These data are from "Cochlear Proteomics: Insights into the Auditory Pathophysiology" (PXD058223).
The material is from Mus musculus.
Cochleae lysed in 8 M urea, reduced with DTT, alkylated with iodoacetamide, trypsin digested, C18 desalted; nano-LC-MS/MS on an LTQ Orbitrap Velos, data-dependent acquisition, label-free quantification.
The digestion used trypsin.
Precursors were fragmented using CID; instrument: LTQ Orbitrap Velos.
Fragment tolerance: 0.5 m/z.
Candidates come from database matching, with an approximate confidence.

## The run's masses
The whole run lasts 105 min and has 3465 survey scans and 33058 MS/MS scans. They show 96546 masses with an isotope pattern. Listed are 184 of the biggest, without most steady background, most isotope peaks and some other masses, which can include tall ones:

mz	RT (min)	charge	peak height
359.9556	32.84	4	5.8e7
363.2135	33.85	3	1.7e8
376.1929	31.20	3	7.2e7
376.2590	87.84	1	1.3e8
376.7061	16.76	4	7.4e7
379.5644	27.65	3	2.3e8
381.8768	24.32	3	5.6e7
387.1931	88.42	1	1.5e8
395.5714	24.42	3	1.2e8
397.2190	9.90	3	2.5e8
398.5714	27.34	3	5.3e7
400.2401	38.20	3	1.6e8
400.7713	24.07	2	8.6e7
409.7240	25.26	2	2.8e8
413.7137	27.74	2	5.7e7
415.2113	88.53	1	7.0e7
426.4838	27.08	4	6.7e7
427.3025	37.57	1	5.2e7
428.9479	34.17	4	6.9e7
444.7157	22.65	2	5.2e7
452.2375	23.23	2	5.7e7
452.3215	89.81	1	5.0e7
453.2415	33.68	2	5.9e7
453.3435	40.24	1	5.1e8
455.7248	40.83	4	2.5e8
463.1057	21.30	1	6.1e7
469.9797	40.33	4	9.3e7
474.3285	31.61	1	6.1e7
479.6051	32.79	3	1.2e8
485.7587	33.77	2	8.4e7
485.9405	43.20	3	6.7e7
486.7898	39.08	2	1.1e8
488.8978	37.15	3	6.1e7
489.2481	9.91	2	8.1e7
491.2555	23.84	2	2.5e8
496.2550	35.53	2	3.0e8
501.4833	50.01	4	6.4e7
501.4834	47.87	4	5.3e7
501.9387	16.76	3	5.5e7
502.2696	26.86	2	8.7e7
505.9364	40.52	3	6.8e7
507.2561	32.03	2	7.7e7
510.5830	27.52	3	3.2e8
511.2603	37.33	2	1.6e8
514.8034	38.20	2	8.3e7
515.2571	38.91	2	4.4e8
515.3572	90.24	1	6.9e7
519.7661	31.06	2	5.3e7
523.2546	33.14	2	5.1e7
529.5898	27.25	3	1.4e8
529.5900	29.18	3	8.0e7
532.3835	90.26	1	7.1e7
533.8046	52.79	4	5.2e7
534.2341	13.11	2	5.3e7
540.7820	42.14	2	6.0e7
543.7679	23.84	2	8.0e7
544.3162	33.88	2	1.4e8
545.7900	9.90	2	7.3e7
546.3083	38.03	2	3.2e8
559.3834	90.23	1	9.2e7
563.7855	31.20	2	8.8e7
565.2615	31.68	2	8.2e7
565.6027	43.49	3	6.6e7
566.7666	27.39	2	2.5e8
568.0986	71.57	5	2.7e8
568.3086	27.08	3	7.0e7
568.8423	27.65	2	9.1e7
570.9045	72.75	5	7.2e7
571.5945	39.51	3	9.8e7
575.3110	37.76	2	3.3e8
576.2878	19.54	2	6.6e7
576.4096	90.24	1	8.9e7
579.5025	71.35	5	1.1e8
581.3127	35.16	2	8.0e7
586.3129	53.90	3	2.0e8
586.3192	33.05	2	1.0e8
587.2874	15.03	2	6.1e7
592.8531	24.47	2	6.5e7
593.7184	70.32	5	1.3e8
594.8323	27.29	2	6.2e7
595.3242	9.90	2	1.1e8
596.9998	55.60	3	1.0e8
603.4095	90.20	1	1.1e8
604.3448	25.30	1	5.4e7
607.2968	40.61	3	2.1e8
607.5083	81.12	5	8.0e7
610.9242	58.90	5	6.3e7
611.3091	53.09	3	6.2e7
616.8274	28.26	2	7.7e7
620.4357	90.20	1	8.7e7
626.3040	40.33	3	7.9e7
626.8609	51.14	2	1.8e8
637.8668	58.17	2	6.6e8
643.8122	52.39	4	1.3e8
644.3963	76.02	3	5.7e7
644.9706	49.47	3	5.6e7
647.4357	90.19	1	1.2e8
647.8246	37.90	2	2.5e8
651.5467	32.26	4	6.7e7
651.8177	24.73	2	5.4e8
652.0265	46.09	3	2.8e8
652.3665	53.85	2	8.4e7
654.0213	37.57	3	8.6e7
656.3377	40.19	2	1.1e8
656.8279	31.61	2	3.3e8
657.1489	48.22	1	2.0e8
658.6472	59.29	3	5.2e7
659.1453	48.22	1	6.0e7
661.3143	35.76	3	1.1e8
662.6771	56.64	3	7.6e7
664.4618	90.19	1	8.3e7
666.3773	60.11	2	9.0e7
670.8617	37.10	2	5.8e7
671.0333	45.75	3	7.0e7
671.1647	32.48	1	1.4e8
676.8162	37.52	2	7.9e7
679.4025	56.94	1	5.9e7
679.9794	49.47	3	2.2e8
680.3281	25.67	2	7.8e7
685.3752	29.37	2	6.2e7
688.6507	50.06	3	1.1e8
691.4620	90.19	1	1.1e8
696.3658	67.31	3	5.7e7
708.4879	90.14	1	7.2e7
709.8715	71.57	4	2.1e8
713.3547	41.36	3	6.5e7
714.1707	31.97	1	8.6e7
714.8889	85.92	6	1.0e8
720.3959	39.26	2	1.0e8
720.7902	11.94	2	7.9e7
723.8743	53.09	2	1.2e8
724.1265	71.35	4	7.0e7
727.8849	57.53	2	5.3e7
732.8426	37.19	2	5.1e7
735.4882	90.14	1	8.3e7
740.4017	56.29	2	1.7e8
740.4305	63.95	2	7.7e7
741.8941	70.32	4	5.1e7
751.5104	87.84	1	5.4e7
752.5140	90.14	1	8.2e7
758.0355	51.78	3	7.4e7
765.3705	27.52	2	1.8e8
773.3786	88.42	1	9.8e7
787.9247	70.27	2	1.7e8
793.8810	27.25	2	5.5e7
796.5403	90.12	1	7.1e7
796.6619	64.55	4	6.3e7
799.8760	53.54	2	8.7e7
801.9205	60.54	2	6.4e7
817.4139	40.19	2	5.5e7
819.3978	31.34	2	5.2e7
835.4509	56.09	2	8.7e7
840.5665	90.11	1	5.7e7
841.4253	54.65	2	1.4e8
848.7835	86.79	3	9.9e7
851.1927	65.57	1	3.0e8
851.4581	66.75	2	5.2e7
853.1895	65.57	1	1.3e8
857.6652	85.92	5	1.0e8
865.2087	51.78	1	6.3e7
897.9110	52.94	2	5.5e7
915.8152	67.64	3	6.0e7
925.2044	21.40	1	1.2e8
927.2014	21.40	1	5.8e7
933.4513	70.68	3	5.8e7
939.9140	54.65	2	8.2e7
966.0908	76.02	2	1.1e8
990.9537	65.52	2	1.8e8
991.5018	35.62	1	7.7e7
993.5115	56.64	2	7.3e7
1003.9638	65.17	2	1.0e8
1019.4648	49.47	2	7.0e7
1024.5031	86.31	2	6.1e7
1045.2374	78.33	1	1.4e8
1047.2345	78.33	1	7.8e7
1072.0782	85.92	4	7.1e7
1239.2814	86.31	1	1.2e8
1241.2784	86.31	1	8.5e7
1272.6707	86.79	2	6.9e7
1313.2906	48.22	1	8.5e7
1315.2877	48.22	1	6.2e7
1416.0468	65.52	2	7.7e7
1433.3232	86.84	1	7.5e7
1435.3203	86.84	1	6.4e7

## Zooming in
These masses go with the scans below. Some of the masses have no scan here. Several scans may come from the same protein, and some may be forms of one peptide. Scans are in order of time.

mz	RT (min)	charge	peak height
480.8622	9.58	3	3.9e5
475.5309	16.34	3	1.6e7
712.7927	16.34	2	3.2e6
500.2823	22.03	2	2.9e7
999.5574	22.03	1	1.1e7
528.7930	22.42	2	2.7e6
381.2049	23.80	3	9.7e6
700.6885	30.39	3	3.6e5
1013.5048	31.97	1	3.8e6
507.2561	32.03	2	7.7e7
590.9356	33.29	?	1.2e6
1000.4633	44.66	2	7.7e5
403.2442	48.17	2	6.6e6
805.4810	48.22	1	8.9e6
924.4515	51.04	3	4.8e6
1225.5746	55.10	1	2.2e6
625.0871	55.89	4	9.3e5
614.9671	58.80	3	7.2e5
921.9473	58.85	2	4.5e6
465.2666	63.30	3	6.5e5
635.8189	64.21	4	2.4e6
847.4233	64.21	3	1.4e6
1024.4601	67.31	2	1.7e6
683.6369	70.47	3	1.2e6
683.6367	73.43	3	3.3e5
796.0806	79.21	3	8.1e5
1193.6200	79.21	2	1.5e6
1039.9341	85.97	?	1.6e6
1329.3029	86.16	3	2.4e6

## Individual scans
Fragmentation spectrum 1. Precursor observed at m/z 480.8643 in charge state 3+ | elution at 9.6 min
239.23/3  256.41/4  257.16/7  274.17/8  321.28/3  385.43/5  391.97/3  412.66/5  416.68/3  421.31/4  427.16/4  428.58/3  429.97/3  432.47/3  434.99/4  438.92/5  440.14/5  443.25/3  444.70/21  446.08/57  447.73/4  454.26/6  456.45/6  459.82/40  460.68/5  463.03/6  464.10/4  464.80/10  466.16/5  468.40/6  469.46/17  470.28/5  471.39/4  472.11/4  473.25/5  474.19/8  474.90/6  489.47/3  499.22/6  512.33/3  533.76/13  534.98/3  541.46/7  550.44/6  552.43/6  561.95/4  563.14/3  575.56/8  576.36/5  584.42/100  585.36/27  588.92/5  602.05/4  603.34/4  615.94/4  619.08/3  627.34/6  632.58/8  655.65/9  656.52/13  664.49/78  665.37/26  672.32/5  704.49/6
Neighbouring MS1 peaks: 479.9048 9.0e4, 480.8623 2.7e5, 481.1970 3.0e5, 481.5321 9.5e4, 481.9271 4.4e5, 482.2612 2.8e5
Annotated peaks: 274.17 -> b(2), 533.76 -> y(8)(2+), 584.42 -> y(9)(2+), 655.65 -> y(10)-H2O(2+) or y(10)-NH3(2+), 664.49 -> y(10)(2+), 672.32 -> y(5)
Best hit: LC[Carbamidomethyl]THEQMM[Oxidation]C[Carbamidomethyl]SK
Confidence in the match: leaning
Competing matches: LC[Carbamidomethyl]THEQM[Oxidation]MC[Carbamidomethyl]SK [doubtful]
The doubt is over which residue is modified.
Protein: Cochlin (Coch, Q62507)

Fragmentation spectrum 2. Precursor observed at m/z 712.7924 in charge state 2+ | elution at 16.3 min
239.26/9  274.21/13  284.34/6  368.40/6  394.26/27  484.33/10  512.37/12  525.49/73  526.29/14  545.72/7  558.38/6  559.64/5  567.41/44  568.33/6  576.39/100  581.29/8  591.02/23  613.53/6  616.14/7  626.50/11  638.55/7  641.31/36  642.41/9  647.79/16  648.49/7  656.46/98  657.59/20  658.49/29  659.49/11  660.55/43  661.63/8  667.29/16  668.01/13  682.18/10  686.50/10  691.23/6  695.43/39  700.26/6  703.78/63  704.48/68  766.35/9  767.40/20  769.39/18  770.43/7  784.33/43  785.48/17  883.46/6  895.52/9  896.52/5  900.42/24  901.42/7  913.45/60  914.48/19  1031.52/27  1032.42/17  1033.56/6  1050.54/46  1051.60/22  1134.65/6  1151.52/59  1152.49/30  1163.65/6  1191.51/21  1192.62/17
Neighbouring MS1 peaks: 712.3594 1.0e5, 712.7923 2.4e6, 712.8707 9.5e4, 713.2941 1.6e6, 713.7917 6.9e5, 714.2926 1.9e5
Annotated peaks: 274.21 -> b(2), 394.26 -> y(3), 484.33 -> a(4), 512.37 -> b(4), 576.39 -> y(9)(2+), 641.31 -> b(5), 642.41 -> b(5)+i, 656.46 -> y(5) or y(10)(2+), 703.78 -> prec-H2O(2+), 766.35 -> y(6)-H2O, 767.40 -> y(6)-NH3, 769.39 -> b(6), 770.43 -> b(6)+i, 784.33 -> y(6), 785.48 -> y(6)+i, 883.46 -> b(7)-NH3, 900.42 -> b(7), 901.42 -> b(7)+i, 913.45 -> y(7), 914.48 -> y(7)+i, 1031.52 -> b(8), 1032.42 -> b(8)+i, 1050.54 -> y(8), 1051.60 -> y(8)+i, 1134.65 -> y(9)-NH3, 1151.52 -> y(9), 1152.49 -> y(9)+i, 1191.51 -> b(9), 1192.62 -> b(9)+i
Best hit: LC[Carbamidomethyl]THEQMMC[Carbamidomethyl]SK
Confidence in the match: confident
Protein: Cochlin (Coch, Q62507)

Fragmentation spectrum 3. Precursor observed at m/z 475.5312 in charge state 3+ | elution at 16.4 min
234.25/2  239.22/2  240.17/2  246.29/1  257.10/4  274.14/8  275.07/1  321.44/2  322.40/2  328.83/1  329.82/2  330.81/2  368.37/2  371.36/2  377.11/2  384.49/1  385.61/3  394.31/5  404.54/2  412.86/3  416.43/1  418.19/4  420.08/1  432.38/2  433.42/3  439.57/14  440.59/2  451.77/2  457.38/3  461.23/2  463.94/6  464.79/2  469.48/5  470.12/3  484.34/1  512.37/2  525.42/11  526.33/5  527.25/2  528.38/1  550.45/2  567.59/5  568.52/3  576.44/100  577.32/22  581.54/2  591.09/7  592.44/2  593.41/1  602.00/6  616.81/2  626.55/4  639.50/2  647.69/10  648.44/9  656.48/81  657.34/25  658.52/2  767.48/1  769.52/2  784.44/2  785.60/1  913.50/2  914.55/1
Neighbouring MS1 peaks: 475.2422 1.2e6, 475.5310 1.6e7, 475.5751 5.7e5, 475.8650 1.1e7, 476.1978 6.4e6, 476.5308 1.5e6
Same neutral mass as scan 2, in a different charge state and at about the same time. Shared peaks include that scan's b(2), b(4), y(3), y(7) and y(9)(2+).
Annotated peaks: 274.14 -> b(2), 385.61 -> b(6)(2+), 394.31 -> y(3), 457.38 -> y(7)(2+), 512.37 -> b(4), 525.42 -> y(4), 526.33 -> y(4)+i, 576.44 -> y(9)(2+), 647.69 -> y(10)-H2O(2+) or y(10)-NH3(2+), 656.48 -> y(5) or y(10)(2+), 913.50 -> y(7), 914.55 -> y(7)+i
Best hit: LC[Carbamidomethyl]THEQMMC[Carbamidomethyl]SK
Confidence in the match: confident
Protein: Cochlin (Coch, Q62507)

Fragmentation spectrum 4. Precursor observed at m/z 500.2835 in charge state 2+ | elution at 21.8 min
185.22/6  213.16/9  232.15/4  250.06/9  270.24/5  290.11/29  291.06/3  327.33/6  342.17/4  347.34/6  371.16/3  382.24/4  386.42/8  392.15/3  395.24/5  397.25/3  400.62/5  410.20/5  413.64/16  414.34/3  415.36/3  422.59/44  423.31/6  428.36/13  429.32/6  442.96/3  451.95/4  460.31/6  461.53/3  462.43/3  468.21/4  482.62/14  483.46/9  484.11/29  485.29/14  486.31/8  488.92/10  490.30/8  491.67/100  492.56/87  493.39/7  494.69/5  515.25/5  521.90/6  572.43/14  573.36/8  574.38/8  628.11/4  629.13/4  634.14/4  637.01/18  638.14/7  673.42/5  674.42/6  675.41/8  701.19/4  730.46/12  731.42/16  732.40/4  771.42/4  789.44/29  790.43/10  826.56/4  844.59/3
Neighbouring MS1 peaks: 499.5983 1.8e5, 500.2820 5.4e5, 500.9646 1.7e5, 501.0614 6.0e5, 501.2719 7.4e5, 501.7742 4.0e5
Annotated peaks: 270.24 -> b(3), 327.33 -> b(4), 422.59 -> y(9)(2+), 428.36 -> y(4) or b(5), 491.67 -> prec-H2O(2+), 572.43 -> y(6) or b(7), 673.42 -> y(7), 730.46 -> y(8), 826.56 -> y(9)-NH3
Best hit: GVIGTSGGPVR
Confidence in the match: confident
Protein: Cochlin (Coch, Q62507)

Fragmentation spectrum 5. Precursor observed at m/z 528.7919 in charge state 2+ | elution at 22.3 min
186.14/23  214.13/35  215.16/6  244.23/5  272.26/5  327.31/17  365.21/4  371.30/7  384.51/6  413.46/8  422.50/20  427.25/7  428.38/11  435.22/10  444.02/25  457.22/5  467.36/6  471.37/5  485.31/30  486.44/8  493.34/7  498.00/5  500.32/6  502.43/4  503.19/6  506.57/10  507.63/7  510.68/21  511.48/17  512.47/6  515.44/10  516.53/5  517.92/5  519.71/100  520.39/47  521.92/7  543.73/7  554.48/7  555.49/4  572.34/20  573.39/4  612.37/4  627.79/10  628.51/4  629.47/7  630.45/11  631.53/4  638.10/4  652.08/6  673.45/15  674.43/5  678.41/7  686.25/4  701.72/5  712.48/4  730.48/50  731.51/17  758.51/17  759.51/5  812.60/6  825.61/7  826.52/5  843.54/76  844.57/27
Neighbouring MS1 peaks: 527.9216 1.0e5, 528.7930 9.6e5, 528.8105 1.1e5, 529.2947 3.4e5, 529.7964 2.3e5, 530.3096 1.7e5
Compared with scan 4, this peptide measures about 57.02 Da heavier. The peaks in common include scan 4's y(7), y(8) and y(9)(2+). Moved by the same mass: that scan's b(3) to 327.31.
Annotated peaks: 186.14 -> a(2), 214.13 -> b(2), 327.31 -> b(3), 371.30 -> y(3), 422.50 -> y(9)(2+), 428.38 -> y(4), 485.31 -> y(5), 486.44 -> y(5)+i, 519.71 -> prec-H2O(2+), 572.34 -> y(6) or b(6), 629.47 -> b(7), 673.45 -> y(7), 674.43 -> y(7)+i, 712.48 -> y(8)-H2O, 730.48 -> y(8), 731.51 -> y(8)+i, 843.54 -> y(9), 844.57 -> y(9)+i
Best hit: [Carbamidomethyl]-GVIGTSGGPVR
Confidence in the match: tentative
Protein: Cochlin (Coch, Q62507), if the peptide is right

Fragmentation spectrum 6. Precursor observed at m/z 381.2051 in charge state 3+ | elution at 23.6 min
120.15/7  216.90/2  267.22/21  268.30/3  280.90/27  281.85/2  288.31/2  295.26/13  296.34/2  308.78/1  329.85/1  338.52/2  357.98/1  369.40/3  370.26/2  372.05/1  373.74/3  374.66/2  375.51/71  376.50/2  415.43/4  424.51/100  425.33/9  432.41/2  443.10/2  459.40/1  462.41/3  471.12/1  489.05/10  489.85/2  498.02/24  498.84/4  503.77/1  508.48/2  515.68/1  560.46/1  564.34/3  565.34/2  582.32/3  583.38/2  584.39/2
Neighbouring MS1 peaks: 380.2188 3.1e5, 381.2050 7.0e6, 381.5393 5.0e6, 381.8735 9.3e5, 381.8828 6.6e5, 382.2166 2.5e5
Annotated peaks: 267.22 -> a(2), 280.90 -> y(5)(2+), 295.26 -> b(2), 338.52 -> y(6)(2+), 373.74 -> y(7)(2+), 375.51 -> prec-H2O(3+), 424.51 -> y(8)(2+), 489.05 -> y(9)-H2O(2+) or b(9)-H2O(2+), 498.02 -> y(9)(2+), 564.34 -> b(5)-H2O, 582.32 -> b(5)
Best hit: FFTADTGVRK
Confidence in the match: confident
Protein: Cochlin (Coch, Q62507)

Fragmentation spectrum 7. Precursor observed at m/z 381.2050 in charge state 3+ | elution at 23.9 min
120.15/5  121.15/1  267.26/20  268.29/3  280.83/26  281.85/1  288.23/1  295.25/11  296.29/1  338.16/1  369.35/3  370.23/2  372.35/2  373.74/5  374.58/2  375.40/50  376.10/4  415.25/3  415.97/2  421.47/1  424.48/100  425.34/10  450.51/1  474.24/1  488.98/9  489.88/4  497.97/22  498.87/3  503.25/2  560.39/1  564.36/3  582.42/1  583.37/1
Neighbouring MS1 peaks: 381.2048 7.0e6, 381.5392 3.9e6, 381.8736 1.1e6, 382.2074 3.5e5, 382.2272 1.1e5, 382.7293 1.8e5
The same precursor as scan 6 and at about the same time. Recurring here: that scan's b(2), y(5)(2+), y(7)(2+), y(8)(2+) and y(9)(2+).
Annotated peaks: 267.26 -> a(2), 280.83 -> y(5)(2+), 295.25 -> b(2), 373.74 -> y(7)(2+), 375.40 -> prec-H2O(3+), 415.25 -> y(8)-H2O(2+), 424.48 -> y(8)(2+), 488.98 -> y(9)-H2O(2+), 497.97 -> y(9)(2+), 564.36 -> b(5)-H2O
Best hit: FFTADTGVRK
Confidence in the match: confident
Protein: Cochlin (Coch, Q62507)

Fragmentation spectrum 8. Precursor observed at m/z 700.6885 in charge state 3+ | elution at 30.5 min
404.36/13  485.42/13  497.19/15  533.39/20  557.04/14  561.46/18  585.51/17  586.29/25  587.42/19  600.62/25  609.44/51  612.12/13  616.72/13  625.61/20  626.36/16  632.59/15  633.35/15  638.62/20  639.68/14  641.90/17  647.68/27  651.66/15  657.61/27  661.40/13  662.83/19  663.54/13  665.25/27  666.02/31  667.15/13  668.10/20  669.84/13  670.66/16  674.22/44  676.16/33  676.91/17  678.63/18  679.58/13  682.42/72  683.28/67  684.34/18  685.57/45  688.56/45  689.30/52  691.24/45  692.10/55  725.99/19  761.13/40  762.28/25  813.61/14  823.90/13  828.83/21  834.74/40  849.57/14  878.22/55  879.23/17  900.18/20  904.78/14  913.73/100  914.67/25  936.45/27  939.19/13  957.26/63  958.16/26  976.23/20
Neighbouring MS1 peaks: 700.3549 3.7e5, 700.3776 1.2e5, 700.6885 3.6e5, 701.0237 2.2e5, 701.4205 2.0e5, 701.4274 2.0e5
Annotated peaks: 404.36 -> y(4), 561.46 -> y(11)(2+), 609.44 -> y(18)(3+), 661.40 -> y(6), 676.16 -> y(13)(2+), 761.13 -> y(15)(2+), 834.74 -> y(16)(2+), 849.57 -> y(8), 878.22 -> y(17)(2+), 913.73 -> y(18)(2+), 936.45 -> y(9), 957.26 -> y(19)(2+)
Best hit: WSASFAVTKGKSSTQEATGR isolated at M+1
Confidence in the match: confident
Protein: Cochlin (Coch, Q62507)

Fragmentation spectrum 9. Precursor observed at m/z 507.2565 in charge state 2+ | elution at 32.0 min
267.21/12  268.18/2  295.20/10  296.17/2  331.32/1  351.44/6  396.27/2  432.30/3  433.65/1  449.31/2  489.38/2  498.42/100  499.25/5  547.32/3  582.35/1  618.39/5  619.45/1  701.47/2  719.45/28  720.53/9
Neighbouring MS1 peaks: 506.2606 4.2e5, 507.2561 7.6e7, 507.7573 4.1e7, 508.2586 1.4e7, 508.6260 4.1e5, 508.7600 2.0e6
Annotated peaks: 267.21 -> a(2), 295.20 -> b(2), 331.32 -> y(3), 351.44 -> y(7)-H2O(2+), 396.27 -> b(3), 432.30 -> y(4), 449.31 -> b(4)-H2O, 498.42 -> prec-H2O(2+), 547.32 -> y(5), 582.35 -> b(5), 618.39 -> y(6), 619.45 -> y(6)+i, 719.45 -> y(7), 720.53 -> y(7)+i
Best hit: FFTADTGVR
Confidence in the match: confident
Protein: Cochlin (Coch, Q62507)

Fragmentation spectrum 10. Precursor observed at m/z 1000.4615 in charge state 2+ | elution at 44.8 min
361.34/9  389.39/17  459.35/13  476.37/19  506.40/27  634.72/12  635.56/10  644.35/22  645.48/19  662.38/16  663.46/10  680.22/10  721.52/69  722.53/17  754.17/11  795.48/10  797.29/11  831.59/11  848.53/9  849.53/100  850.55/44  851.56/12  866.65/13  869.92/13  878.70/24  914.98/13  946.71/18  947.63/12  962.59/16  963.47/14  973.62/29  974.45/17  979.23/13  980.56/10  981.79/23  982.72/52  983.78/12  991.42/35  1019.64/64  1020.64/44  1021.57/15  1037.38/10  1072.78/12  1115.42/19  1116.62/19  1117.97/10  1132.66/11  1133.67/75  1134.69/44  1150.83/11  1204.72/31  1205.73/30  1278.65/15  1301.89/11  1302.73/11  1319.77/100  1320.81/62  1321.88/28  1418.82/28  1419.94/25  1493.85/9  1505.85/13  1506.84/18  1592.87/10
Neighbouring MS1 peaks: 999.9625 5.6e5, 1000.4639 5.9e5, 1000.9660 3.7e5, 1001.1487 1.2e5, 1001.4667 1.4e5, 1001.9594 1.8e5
Annotated peaks: 476.37 -> b(4)-H2O, 506.40 -> y(4), 662.38 -> b(6)-H2O, 721.52 -> y(6), 722.53 -> y(6)+i, 795.48 -> b(7), 831.59 -> y(7)-H2O, 848.53 -> b(8)-H2O, 849.53 -> y(7), 850.55 -> y(7)+i, 878.70 -> y(16)(2+), 962.59 -> y(8), 980.56 -> b(9), 991.42 -> prec-H2O(2+), 1019.64 -> y(9), 1020.64 -> y(9)+i, 1037.38 -> b(10), 1132.66 -> b(11)-H2O, 1133.67 -> y(10), 1134.69 -> y(10)+i, 1204.72 -> y(11), 1278.65 -> b(12), 1302.73 -> y(12)-NH3, 1319.77 -> y(12), 1320.81 -> y(12)+i, 1418.82 -> y(13), 1419.94 -> y(13)+i, 1493.85 -> b(14), 1505.85 -> y(14), 1592.87 -> y(15)
Best hit: ENYSSVDANGIQSQMLSR isolated at M+1
Confidence in the match: confident
Protein: Cochlin (Coch, Q62507)

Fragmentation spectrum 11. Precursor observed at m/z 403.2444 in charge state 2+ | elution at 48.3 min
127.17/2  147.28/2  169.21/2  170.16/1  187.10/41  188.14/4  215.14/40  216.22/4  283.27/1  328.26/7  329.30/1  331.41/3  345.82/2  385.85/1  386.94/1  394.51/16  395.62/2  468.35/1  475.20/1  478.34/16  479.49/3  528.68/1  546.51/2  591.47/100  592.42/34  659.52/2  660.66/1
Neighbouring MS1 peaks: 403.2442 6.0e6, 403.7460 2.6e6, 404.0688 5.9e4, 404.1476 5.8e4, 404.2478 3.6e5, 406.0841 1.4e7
Annotated peaks: 187.10 -> a(2), 215.14 -> b(2), 328.26 -> b(3), 331.41 -> y(3), 394.51 -> prec-H2O(2+), 478.34 -> y(4), 479.49 -> y(4)+i, 546.51 -> b(5), 591.47 -> y(5), 592.42 -> y(5)+i, 659.52 -> b(6), 660.66 -> b(6)+i
Best hit: DVLFAIK
Confidence in the match: confident
Protein: Cochlin (Coch, Q62507) (or a close relative)

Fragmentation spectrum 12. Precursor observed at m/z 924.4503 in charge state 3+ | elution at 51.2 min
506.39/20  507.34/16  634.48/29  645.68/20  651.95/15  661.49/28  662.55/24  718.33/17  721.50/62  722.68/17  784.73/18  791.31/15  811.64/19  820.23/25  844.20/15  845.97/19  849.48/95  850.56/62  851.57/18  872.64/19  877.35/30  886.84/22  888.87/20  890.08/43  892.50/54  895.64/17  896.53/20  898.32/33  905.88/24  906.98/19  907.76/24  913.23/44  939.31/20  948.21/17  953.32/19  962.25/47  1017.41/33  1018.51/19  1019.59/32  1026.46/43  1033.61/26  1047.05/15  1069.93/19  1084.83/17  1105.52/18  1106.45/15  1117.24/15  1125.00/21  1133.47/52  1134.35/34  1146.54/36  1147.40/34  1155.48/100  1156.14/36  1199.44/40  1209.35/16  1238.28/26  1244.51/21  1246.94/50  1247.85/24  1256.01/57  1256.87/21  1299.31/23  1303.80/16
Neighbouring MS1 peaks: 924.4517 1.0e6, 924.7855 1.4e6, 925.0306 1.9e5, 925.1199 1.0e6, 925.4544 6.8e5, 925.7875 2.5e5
Annotated peaks: 506.39 -> y(4), 634.48 -> y(5), 721.50 -> y(6), 722.68 -> y(6)+i, 784.73 -> b(14)(2+), 820.23 -> b(15)(2+), 849.48 -> y(7), 850.56 -> y(7)+i, 877.35 -> b(16)(2+), 905.88 -> b(17)(2+), 962.25 -> b(18)(2+), 1019.59 -> y(9), 1026.46 -> b(19)(2+), 1133.47 -> y(10) or b(21)(2+), 1155.48 -> y(21)(2+), 1199.44 -> b(22)(2+), 1256.01 -> b(23)(2+), 1299.31 -> b(24)(2+)
Best hit: VYSLPGRENYSSVDANGIQSQMLSR
Confidence in the match: confident
Protein: Cochlin (Coch, Q62507)

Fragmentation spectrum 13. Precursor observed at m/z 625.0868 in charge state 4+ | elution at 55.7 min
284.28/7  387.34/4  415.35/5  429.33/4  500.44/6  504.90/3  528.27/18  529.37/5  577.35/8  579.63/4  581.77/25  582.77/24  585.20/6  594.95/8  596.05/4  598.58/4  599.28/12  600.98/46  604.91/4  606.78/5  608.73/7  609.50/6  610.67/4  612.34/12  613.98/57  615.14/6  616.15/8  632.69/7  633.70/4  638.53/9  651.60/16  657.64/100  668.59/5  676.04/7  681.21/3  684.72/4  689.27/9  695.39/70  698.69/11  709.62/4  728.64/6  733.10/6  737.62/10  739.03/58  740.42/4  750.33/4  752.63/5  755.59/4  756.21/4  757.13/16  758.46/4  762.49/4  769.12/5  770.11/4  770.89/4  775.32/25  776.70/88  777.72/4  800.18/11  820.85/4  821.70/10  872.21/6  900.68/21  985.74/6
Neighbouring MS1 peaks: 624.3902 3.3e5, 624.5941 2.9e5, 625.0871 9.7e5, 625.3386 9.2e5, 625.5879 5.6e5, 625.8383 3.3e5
Annotated peaks: 284.28 -> b(3), 415.35 -> b(4), 528.27 -> b(5), 529.37 -> b(5)+i, 581.77 -> y(16)(3+), 585.20 -> b(6), 600.98 -> y(17)(3+), 638.53 -> y(18)(3+), 657.64 -> y(19)(3+), 695.39 -> y(20)(3+), 739.03 -> y(21)(3+), 755.59 -> b(8), 757.13 -> y(14)(2+), 776.70 -> y(22)(3+), 800.18 -> y(23)(3+), 821.70 -> y(15)(2+), 900.68 -> y(17)(2+)
Best hit: VALMLGIGTEGPH[Carbamidomethyl]VGLVQASEHPK
Confidence in the match: tentative
Competing matches: VALMLGIGTE[Carbamidomethyl]GPHVGLVQASEHPK [doubtful]
The doubt is over which residue is modified.
Protein: Cochlin (Coch, Q62507), if the peptide is right

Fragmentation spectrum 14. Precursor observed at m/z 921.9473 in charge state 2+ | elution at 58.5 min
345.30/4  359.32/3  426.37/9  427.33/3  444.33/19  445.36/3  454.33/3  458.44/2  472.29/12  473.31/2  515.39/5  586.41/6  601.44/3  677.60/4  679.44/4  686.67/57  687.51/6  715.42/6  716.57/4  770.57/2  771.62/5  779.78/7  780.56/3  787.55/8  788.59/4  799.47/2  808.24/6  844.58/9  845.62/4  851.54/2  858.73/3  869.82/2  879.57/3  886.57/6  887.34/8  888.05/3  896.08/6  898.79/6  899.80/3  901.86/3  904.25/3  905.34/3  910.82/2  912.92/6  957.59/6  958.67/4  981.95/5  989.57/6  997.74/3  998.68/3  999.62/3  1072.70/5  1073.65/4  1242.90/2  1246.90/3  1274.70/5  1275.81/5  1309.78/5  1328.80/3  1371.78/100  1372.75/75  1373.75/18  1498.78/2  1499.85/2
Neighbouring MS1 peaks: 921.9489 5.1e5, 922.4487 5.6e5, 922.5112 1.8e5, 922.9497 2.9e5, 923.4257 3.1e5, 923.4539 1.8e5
Annotated peaks: 345.30 -> y(3), 444.33 -> a(4), 454.33 -> b(4)-H2O, 458.44 -> y(4), 472.29 -> b(4), 473.31 -> b(4)+i, 515.39 -> y(5), 586.41 -> y(6), 686.67 -> y(13)(2+), 715.42 -> y(7), 844.58 -> y(8), 845.62 -> y(8)+i, 886.57 -> b(8), 957.59 -> y(9), 958.67 -> y(9)+i, 999.62 -> b(9), 1072.70 -> y(10), 1073.65 -> y(10)+i, 1274.70 -> y(12), 1275.81 -> y(12)+i, 1328.80 -> b(12), 1371.78 -> y(13), 1372.75 -> y(13)+i, 1498.78 -> b(14), 1499.85 -> b(14)+i
Best hit: IDGWPSDDIEEAGIVAR
Confidence in the match: confident
Protein: Cochlin (Coch, Q62507)

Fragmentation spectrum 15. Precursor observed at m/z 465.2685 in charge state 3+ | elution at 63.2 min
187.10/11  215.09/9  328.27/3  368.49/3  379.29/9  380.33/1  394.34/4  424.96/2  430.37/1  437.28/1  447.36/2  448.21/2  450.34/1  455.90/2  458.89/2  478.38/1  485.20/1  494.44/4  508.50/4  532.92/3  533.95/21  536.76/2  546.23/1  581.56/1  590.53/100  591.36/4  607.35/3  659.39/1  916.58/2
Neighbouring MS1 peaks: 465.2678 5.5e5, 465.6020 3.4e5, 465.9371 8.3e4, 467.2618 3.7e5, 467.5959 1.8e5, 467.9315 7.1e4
Compared with scan 11, the neutral mass is about 588.31 Da heavier. Recurring here: scan 11's b(2), b(3) and b(6).
Annotated peaks: 187.10 -> a(2), 215.09 -> b(2), 328.27 -> b(3), 368.49 -> y(6)(2+), 379.29 -> y(3), 380.33 -> y(3)+i, 394.34 -> b(7)(2+), 447.36 -> a(4), 478.38 -> y(4), 508.50 -> b(9)(2+), 533.95 -> y(9)(2+), 590.53 -> y(10)(2+), 607.35 -> y(5), 659.39 -> b(6), 916.58 -> b(8)
Best hit: DVLFAIKEVGFR
Confidence in the match: confident
Protein: Cochlin (Coch, Q62507)

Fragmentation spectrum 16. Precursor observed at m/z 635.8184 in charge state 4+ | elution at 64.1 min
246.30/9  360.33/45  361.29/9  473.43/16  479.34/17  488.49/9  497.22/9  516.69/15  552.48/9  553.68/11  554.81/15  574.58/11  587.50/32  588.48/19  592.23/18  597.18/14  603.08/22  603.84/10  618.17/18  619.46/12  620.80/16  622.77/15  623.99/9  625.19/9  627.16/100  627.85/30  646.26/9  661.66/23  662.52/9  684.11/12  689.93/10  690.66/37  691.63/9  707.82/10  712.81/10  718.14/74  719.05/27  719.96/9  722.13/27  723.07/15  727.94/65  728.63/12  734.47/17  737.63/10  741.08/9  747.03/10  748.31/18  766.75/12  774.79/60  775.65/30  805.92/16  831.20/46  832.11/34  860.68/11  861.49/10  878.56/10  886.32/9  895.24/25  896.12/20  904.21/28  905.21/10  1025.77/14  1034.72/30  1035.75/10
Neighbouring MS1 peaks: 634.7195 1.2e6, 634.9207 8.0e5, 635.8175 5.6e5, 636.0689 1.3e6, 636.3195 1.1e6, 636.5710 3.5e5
Annotated peaks: 360.33 -> y(3), 361.29 -> y(3)+i, 473.43 -> y(4), 552.48 -> b(10)(2+), 587.50 -> y(5), 661.66 -> b(12)(2+), 684.11 -> y(12)(2+), 718.14 -> b(13)(2+), 727.94 -> b(20)(3+), 734.47 -> y(6), 774.79 -> b(14)(2+), 878.56 -> y(8), 904.21 -> b(17)(2+), 1034.72 -> b(19)(2+)
Best hit: TGNKDC[Carbamidomethyl]KADIAFLIDGSFNIGQR
Confidence in the match: confident
Protein: Cochlin (Coch, Q62507)

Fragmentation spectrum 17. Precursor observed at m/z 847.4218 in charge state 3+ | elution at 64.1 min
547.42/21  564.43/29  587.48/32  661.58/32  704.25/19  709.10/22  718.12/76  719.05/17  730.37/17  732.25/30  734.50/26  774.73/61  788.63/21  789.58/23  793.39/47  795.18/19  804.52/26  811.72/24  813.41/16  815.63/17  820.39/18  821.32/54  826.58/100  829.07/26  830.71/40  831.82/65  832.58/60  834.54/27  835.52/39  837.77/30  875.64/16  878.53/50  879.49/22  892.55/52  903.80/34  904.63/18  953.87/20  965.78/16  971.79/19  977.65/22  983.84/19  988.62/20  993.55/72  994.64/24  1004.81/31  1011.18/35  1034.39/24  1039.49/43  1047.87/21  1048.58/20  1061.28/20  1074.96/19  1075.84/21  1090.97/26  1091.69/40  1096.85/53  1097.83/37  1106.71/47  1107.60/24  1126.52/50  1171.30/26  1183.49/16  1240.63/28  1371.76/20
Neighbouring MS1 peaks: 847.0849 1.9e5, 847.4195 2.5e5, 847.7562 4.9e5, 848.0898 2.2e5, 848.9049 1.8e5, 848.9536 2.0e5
Same neutral mass as scan 16, at another charge and at about the same time. The peaks in common include scan 16's b(12)(2+), b(13)(2+), b(14)(2+), y(5), y(6) and y(8).
Annotated peaks: 587.48 -> y(5), 661.58 -> b(12)(2+), 709.10 -> b(13)-H2O(2+), 718.12 -> b(13)(2+), 734.50 -> y(6), 774.73 -> b(14)(2+), 804.52 -> b(7), 821.32 -> y(7), 831.82 -> b(15)(2+), 875.64 -> b(8), 878.53 -> y(8), 879.49 -> y(8)+i, 977.65 -> b(18)(2+), 993.55 -> y(9), 994.64 -> y(9)+i, 1090.97 -> b(20)(2+), 1106.71 -> y(10), 1107.60 -> y(10)+i
Best hit: TGNKDC[Carbamidomethyl]KADIAFLIDGSFNIGQR
Confidence in the match: confident
Protein: Cochlin (Coch, Q62507)

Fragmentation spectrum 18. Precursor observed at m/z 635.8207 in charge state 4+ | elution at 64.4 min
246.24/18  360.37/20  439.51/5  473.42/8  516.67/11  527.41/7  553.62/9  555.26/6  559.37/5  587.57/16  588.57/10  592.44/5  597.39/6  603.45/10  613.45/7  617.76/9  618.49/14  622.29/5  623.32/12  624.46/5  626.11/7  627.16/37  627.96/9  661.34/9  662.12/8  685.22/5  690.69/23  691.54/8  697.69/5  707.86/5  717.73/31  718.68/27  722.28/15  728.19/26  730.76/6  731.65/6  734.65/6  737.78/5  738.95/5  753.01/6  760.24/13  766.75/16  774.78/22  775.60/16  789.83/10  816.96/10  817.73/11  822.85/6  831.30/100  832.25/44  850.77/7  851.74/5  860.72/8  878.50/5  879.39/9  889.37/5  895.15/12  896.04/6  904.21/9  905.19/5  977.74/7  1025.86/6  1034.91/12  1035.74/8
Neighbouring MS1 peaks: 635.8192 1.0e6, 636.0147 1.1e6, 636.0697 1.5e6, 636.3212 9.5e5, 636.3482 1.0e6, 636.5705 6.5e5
The same precursor as scan 16 and at about the same time. The peaks in common include scan 16's b(17)(2+), b(19)(2+), b(20)(3+), y(3), y(4), y(5), y(6) and y(8).
Annotated peaks: 360.37 -> y(3), 473.42 -> y(4), 587.57 -> y(5), 603.45 -> b(17)(3+), 661.34 -> b(12)(2+), 717.73 -> b(13)(2+) or y(6)-NH3, 728.19 -> b(20)(3+), 734.65 -> y(6), 774.78 -> b(14)(2+), 789.83 -> b(22)(3+), 878.50 -> y(8), 895.15 -> b(17)-H2O(2+), 904.21 -> b(17)(2+), 977.74 -> b(18)(2+), 1034.91 -> b(19)(2+)
Best hit: TGNKDC[Carbamidomethyl]KADIAFLIDGSFNIGQR
Confidence in the match: confident
Protein: Cochlin (Coch, Q62507)

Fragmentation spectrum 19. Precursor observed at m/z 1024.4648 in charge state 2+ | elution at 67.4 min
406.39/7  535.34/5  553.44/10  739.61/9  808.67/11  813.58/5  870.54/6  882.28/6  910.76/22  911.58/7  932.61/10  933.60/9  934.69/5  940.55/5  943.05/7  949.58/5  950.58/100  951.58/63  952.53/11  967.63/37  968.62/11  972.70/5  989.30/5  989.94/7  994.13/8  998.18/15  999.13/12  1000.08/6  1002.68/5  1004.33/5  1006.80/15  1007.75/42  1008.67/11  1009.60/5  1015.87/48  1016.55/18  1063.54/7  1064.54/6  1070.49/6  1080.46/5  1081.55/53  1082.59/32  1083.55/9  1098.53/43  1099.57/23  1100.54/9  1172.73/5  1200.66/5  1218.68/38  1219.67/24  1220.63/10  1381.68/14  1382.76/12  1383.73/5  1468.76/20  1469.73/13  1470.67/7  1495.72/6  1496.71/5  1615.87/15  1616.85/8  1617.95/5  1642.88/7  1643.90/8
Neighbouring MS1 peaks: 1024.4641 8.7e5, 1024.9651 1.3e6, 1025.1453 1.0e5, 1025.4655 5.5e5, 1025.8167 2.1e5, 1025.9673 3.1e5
Annotated peaks: 406.39 -> y(4), 535.34 -> y(5)-H2O, 553.44 -> y(5), 739.61 -> y(6), 808.67 -> y(13)(2+), 910.76 -> y(15)(2+), 932.61 -> y(8)-H2O, 949.58 -> b(8)-H2O, 950.58 -> y(8), 951.58 -> y(8)+i, 967.63 -> y(16)(2+) or b(8), 1015.87 -> prec-H2O(2+), 1063.54 -> y(9)-H2O, 1070.49 -> a(9), 1080.46 -> b(9)-H2O, 1081.55 -> y(9), 1082.59 -> y(9)+i, 1098.53 -> b(9), 1099.57 -> b(9)+i, 1200.66 -> y(10)-H2O, 1218.68 -> y(10), 1219.67 -> y(10)+i, 1381.68 -> y(11), 1382.76 -> y(11)+i, 1468.76 -> y(12), 1469.73 -> y(12)+i, 1495.72 -> b(12), 1496.71 -> b(12)+i, 1615.87 -> y(13), 1616.85 -> y(13)+i, 1642.88 -> b(13), 1643.90 -> b(13)+i
Best hit: NNGFFSYHMPNWFGTTK
Confidence in the match: confident
Protein: Cochlin (Coch, Q62507)

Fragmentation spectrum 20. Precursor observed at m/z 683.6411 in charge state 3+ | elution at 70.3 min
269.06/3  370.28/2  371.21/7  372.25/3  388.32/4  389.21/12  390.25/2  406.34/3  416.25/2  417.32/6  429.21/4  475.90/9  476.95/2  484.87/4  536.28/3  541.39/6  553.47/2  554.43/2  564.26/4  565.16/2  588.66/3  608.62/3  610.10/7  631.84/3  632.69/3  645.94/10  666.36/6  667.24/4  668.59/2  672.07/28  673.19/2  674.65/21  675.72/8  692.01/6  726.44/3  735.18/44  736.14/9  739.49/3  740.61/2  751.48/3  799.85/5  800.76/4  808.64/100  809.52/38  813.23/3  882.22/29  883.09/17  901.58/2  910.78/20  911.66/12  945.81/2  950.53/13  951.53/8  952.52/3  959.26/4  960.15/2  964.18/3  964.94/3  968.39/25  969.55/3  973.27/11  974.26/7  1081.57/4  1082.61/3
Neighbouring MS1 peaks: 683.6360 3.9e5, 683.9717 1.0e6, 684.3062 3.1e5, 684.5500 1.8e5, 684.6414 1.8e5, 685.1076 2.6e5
Compared with scan 19, the neutral mass is about 0.99 Da heavier. The peaks in common include that scan's y(4), y(6), y(8), y(9), y(13)(2+) and y(15)(2+).
Annotated peaks: 269.06 -> b(3)-H2O, 389.21 -> y(4)-NH3, 390.25 -> y(4)-NH3+i, 406.34 -> y(4), 475.90 -> y(8)(2+) or b(8)-H2O(2+), 564.26 -> b(5)-NH3, 645.94 -> y(16)(3+), 735.18 -> y(12)(2+), 739.49 -> y(6), 808.64 -> y(13)(2+), 882.22 -> y(14)(2+), 910.78 -> y(15)(2+), 950.53 -> y(8), 951.53 -> y(8)+i, 968.39 -> b(8), 969.55 -> b(8)+i, 1081.57 -> y(9), 1082.61 -> y(9)+i
Best hit: NN[Deamidated]GFFSYHMPNWFGTTK
Confidence in the match: leaning
Competing matches: NNGFFSYHMPN[Deamidated]WFGTTK [doubtful]; N[Deamidated]NGFFSYHMPNWFGTTK [doubtful]
The doubt is over which residue is modified.
Protein: Cochlin (Coch, Q62507)

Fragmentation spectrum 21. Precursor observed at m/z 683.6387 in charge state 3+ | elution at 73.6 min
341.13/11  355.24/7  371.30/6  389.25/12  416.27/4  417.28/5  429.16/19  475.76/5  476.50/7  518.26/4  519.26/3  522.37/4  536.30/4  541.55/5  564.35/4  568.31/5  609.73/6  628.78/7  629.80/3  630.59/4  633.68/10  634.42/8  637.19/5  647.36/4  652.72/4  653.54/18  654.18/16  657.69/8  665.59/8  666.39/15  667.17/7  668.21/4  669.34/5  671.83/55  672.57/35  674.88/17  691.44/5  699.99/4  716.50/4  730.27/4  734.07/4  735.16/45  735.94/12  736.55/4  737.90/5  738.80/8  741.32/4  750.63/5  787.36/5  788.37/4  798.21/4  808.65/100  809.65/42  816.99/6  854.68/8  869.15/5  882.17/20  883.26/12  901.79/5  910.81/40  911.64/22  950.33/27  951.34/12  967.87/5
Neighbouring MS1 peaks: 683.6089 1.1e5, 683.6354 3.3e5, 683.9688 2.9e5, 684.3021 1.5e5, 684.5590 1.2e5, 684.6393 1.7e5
Annotated peaks: 389.25 -> y(4)-NH3, 691.44 -> y(11)(2+), 735.16 -> y(12)(2+), 808.65 -> y(13)(2+), 882.17 -> y(14)(2+), 910.81 -> y(15)(2+), 950.33 -> y(8) or b(8)-H2O
Best hit: NN[Deamidated]GFFSYHMPNWFGTTK
Confidence in the match: fairly confident
Protein: Cochlin (Coch, Q62507)

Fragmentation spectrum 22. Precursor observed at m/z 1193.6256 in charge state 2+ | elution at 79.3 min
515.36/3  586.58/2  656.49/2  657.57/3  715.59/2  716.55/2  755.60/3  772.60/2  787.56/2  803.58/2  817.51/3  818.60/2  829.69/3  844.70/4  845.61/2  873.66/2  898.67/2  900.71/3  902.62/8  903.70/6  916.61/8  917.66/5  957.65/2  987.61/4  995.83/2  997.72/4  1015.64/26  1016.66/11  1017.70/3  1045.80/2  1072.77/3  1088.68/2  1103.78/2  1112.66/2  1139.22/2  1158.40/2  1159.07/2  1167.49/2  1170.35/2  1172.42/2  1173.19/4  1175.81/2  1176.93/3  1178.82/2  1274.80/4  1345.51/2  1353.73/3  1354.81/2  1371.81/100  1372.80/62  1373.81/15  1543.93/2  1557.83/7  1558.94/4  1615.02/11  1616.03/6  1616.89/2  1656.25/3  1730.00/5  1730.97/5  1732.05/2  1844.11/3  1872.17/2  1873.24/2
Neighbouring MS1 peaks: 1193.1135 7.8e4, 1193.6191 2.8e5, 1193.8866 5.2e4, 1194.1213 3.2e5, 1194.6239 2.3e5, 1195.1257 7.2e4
Compared with scan 14, this peptide measures about 543.36 Da heavier. Recurring here: that scan's y(5), y(6), y(7), y(8), y(9), y(10), y(12) and y(13). Shifted by that mass: that scan's b(4) to 1015.64 (b(9) here), b(12) to 1872.17 (b(17) here).
Annotated peaks: 515.36 -> y(5), 586.58 -> y(6), 657.57 -> b(6), 715.59 -> y(7), 755.60 -> b(7)-NH3, 772.60 -> b(7), 829.69 -> b(8), 844.70 -> y(8), 845.61 -> y(8)+i, 957.65 -> y(9), 987.61 -> a(9), 997.72 -> b(9)-H2O, 1015.64 -> b(9), 1016.66 -> b(9)+i, 1072.77 -> y(10), 1274.80 -> y(12), 1353.73 -> y(13)-H2O, 1371.81 -> y(13), 1372.80 -> y(13)+i, 1557.83 -> y(14), 1558.94 -> y(14)+i, 1615.02 -> y(15), 1616.03 -> y(15)+i, 1730.00 -> y(16), 1730.97 -> y(16)+i, 1844.11 -> a(17), 1872.17 -> b(17), 1873.24 -> b(17)+i
Best hit: VVVVFIDGWPSDDIEEAGIVAR
Confidence in the match: confident
Protein: Cochlin (Coch, Q62507)

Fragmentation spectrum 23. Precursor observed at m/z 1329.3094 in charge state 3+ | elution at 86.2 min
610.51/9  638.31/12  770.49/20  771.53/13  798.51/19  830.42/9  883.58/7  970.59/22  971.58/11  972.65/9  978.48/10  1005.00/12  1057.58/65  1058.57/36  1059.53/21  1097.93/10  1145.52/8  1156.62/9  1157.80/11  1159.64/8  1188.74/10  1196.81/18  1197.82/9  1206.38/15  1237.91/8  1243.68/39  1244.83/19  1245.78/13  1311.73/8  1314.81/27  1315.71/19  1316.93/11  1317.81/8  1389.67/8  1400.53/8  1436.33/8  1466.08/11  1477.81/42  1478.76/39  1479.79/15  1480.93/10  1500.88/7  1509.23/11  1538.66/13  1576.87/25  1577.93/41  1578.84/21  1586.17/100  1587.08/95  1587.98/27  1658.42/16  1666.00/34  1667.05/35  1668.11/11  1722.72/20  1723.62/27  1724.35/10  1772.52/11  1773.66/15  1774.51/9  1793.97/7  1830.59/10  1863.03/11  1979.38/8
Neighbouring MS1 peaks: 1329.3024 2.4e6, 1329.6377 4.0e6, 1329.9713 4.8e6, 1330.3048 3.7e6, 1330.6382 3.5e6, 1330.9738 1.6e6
Annotated peaks: 610.51 -> y(6), 770.49 -> y(7), 771.53 -> y(7)+i, 798.51 -> b(7)-H2O, 883.58 -> y(8), 970.59 -> y(9) or b(9), 1005.00 -> y(19)(2+), 1057.58 -> y(10), 1058.57 -> y(10)+i, 1097.93 -> y(21)(2+), 1156.62 -> y(11), 1159.64 -> a(11), 1196.81 -> b(22)-H2O(2+), 1243.68 -> y(12), 1244.83 -> y(12)+i, 1314.81 -> y(13), 1315.71 -> y(13)+i, 1400.53 -> y(26)(2+), 1477.81 -> y(14), 1478.76 -> y(14)+i, 1576.87 -> y(15), 1586.17 -> y(30)(2+), 1666.00 -> y(31)(2+), 1722.72 -> y(32)(2+)
Best hit: EKADVLC[Carbamidomethyl]PGGC[Carbamidomethyl]SLEEFSVFGNIVYASVSSIC[Carbamidomethyl]GAAVHR
Confidence in the match: fairly confident
Protein: Cochlin (Coch, Q62507)

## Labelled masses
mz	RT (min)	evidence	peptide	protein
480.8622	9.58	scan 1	LC[Carbamidomethyl]THEQMM[Oxidation]C[Carbamidomethyl]SK (site uncertain)	Coch
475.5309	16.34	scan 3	LC[Carbamidomethyl]THEQMMC[Carbamidomethyl]SK	Coch
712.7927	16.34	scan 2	LC[Carbamidomethyl]THEQMMC[Carbamidomethyl]SK	Coch
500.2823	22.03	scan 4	GVIGTSGGPVR	Coch
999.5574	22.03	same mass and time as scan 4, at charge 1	GVIGTSGGPVR	Coch
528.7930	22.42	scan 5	[Carbamidomethyl]-GVIGTSGGPVR (uncertain)	Coch, if the peptide is right
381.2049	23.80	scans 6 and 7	FFTADTGVRK	Coch
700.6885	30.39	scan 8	WSASFAVTKGKSSTQEATGR isolated at M+1	Coch
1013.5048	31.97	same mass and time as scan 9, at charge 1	FFTADTGVR	Coch
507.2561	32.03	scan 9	FFTADTGVR	Coch
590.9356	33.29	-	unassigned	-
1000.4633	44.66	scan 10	ENYSSVDANGIQSQMLSR isolated at M+1	Coch
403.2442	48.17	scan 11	DVLFAIK	Coch (or a close relative)
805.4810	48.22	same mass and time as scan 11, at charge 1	DVLFAIK	Coch (or a close relative)
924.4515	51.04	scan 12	VYSLPGRENYSSVDANGIQSQMLSR	Coch
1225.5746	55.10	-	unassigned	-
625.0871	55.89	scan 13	VALMLGIGTEGPH[Carbamidomethyl]VGLVQASEHPK (uncertain)	Coch, if the peptide is right
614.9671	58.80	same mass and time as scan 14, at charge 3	IDGWPSDDIEEAGIVAR	Coch
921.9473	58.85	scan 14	IDGWPSDDIEEAGIVAR	Coch
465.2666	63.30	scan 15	DVLFAIKEVGFR	Coch
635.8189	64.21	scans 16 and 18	TGNKDC[Carbamidomethyl]KADIAFLIDGSFNIGQR	Coch
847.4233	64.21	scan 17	TGNKDC[Carbamidomethyl]KADIAFLIDGSFNIGQR	Coch
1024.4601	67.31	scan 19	NNGFFSYHMPNWFGTTK	Coch
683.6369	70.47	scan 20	NN[Deamidated]GFFSYHMPNWFGTTK (site uncertain)	Coch
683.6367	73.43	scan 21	NN[Deamidated]GFFSYHMPNWFGTTK	Coch
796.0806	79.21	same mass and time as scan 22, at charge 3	VVVVFIDGWPSDDIEEAGIVAR	Coch
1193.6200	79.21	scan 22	VVVVFIDGWPSDDIEEAGIVAR	Coch
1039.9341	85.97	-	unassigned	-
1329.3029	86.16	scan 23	EKADVLC[Carbamidomethyl]PGGC[Carbamidomethyl]SLEEFSVFGNIVYASVSSIC[Carbamidomethyl]GAAVHR	Coch

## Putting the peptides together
- Scans 1, 2, 3, 4, 6, 7, 8, 9, 10, 11, 12, 14, 15, 16, 17, 18, 19, 20, 21, 22 and 23: 14 peptides of Cochlin (Coch, Q62507). These scans cover residues 46-138, 159-181, 229-240, 257-266, 271-292, 327-343 and 352-362 of its 552 residues. 1 of the peptides could also come from a close relative. Scans 5 and 13 may belong here too.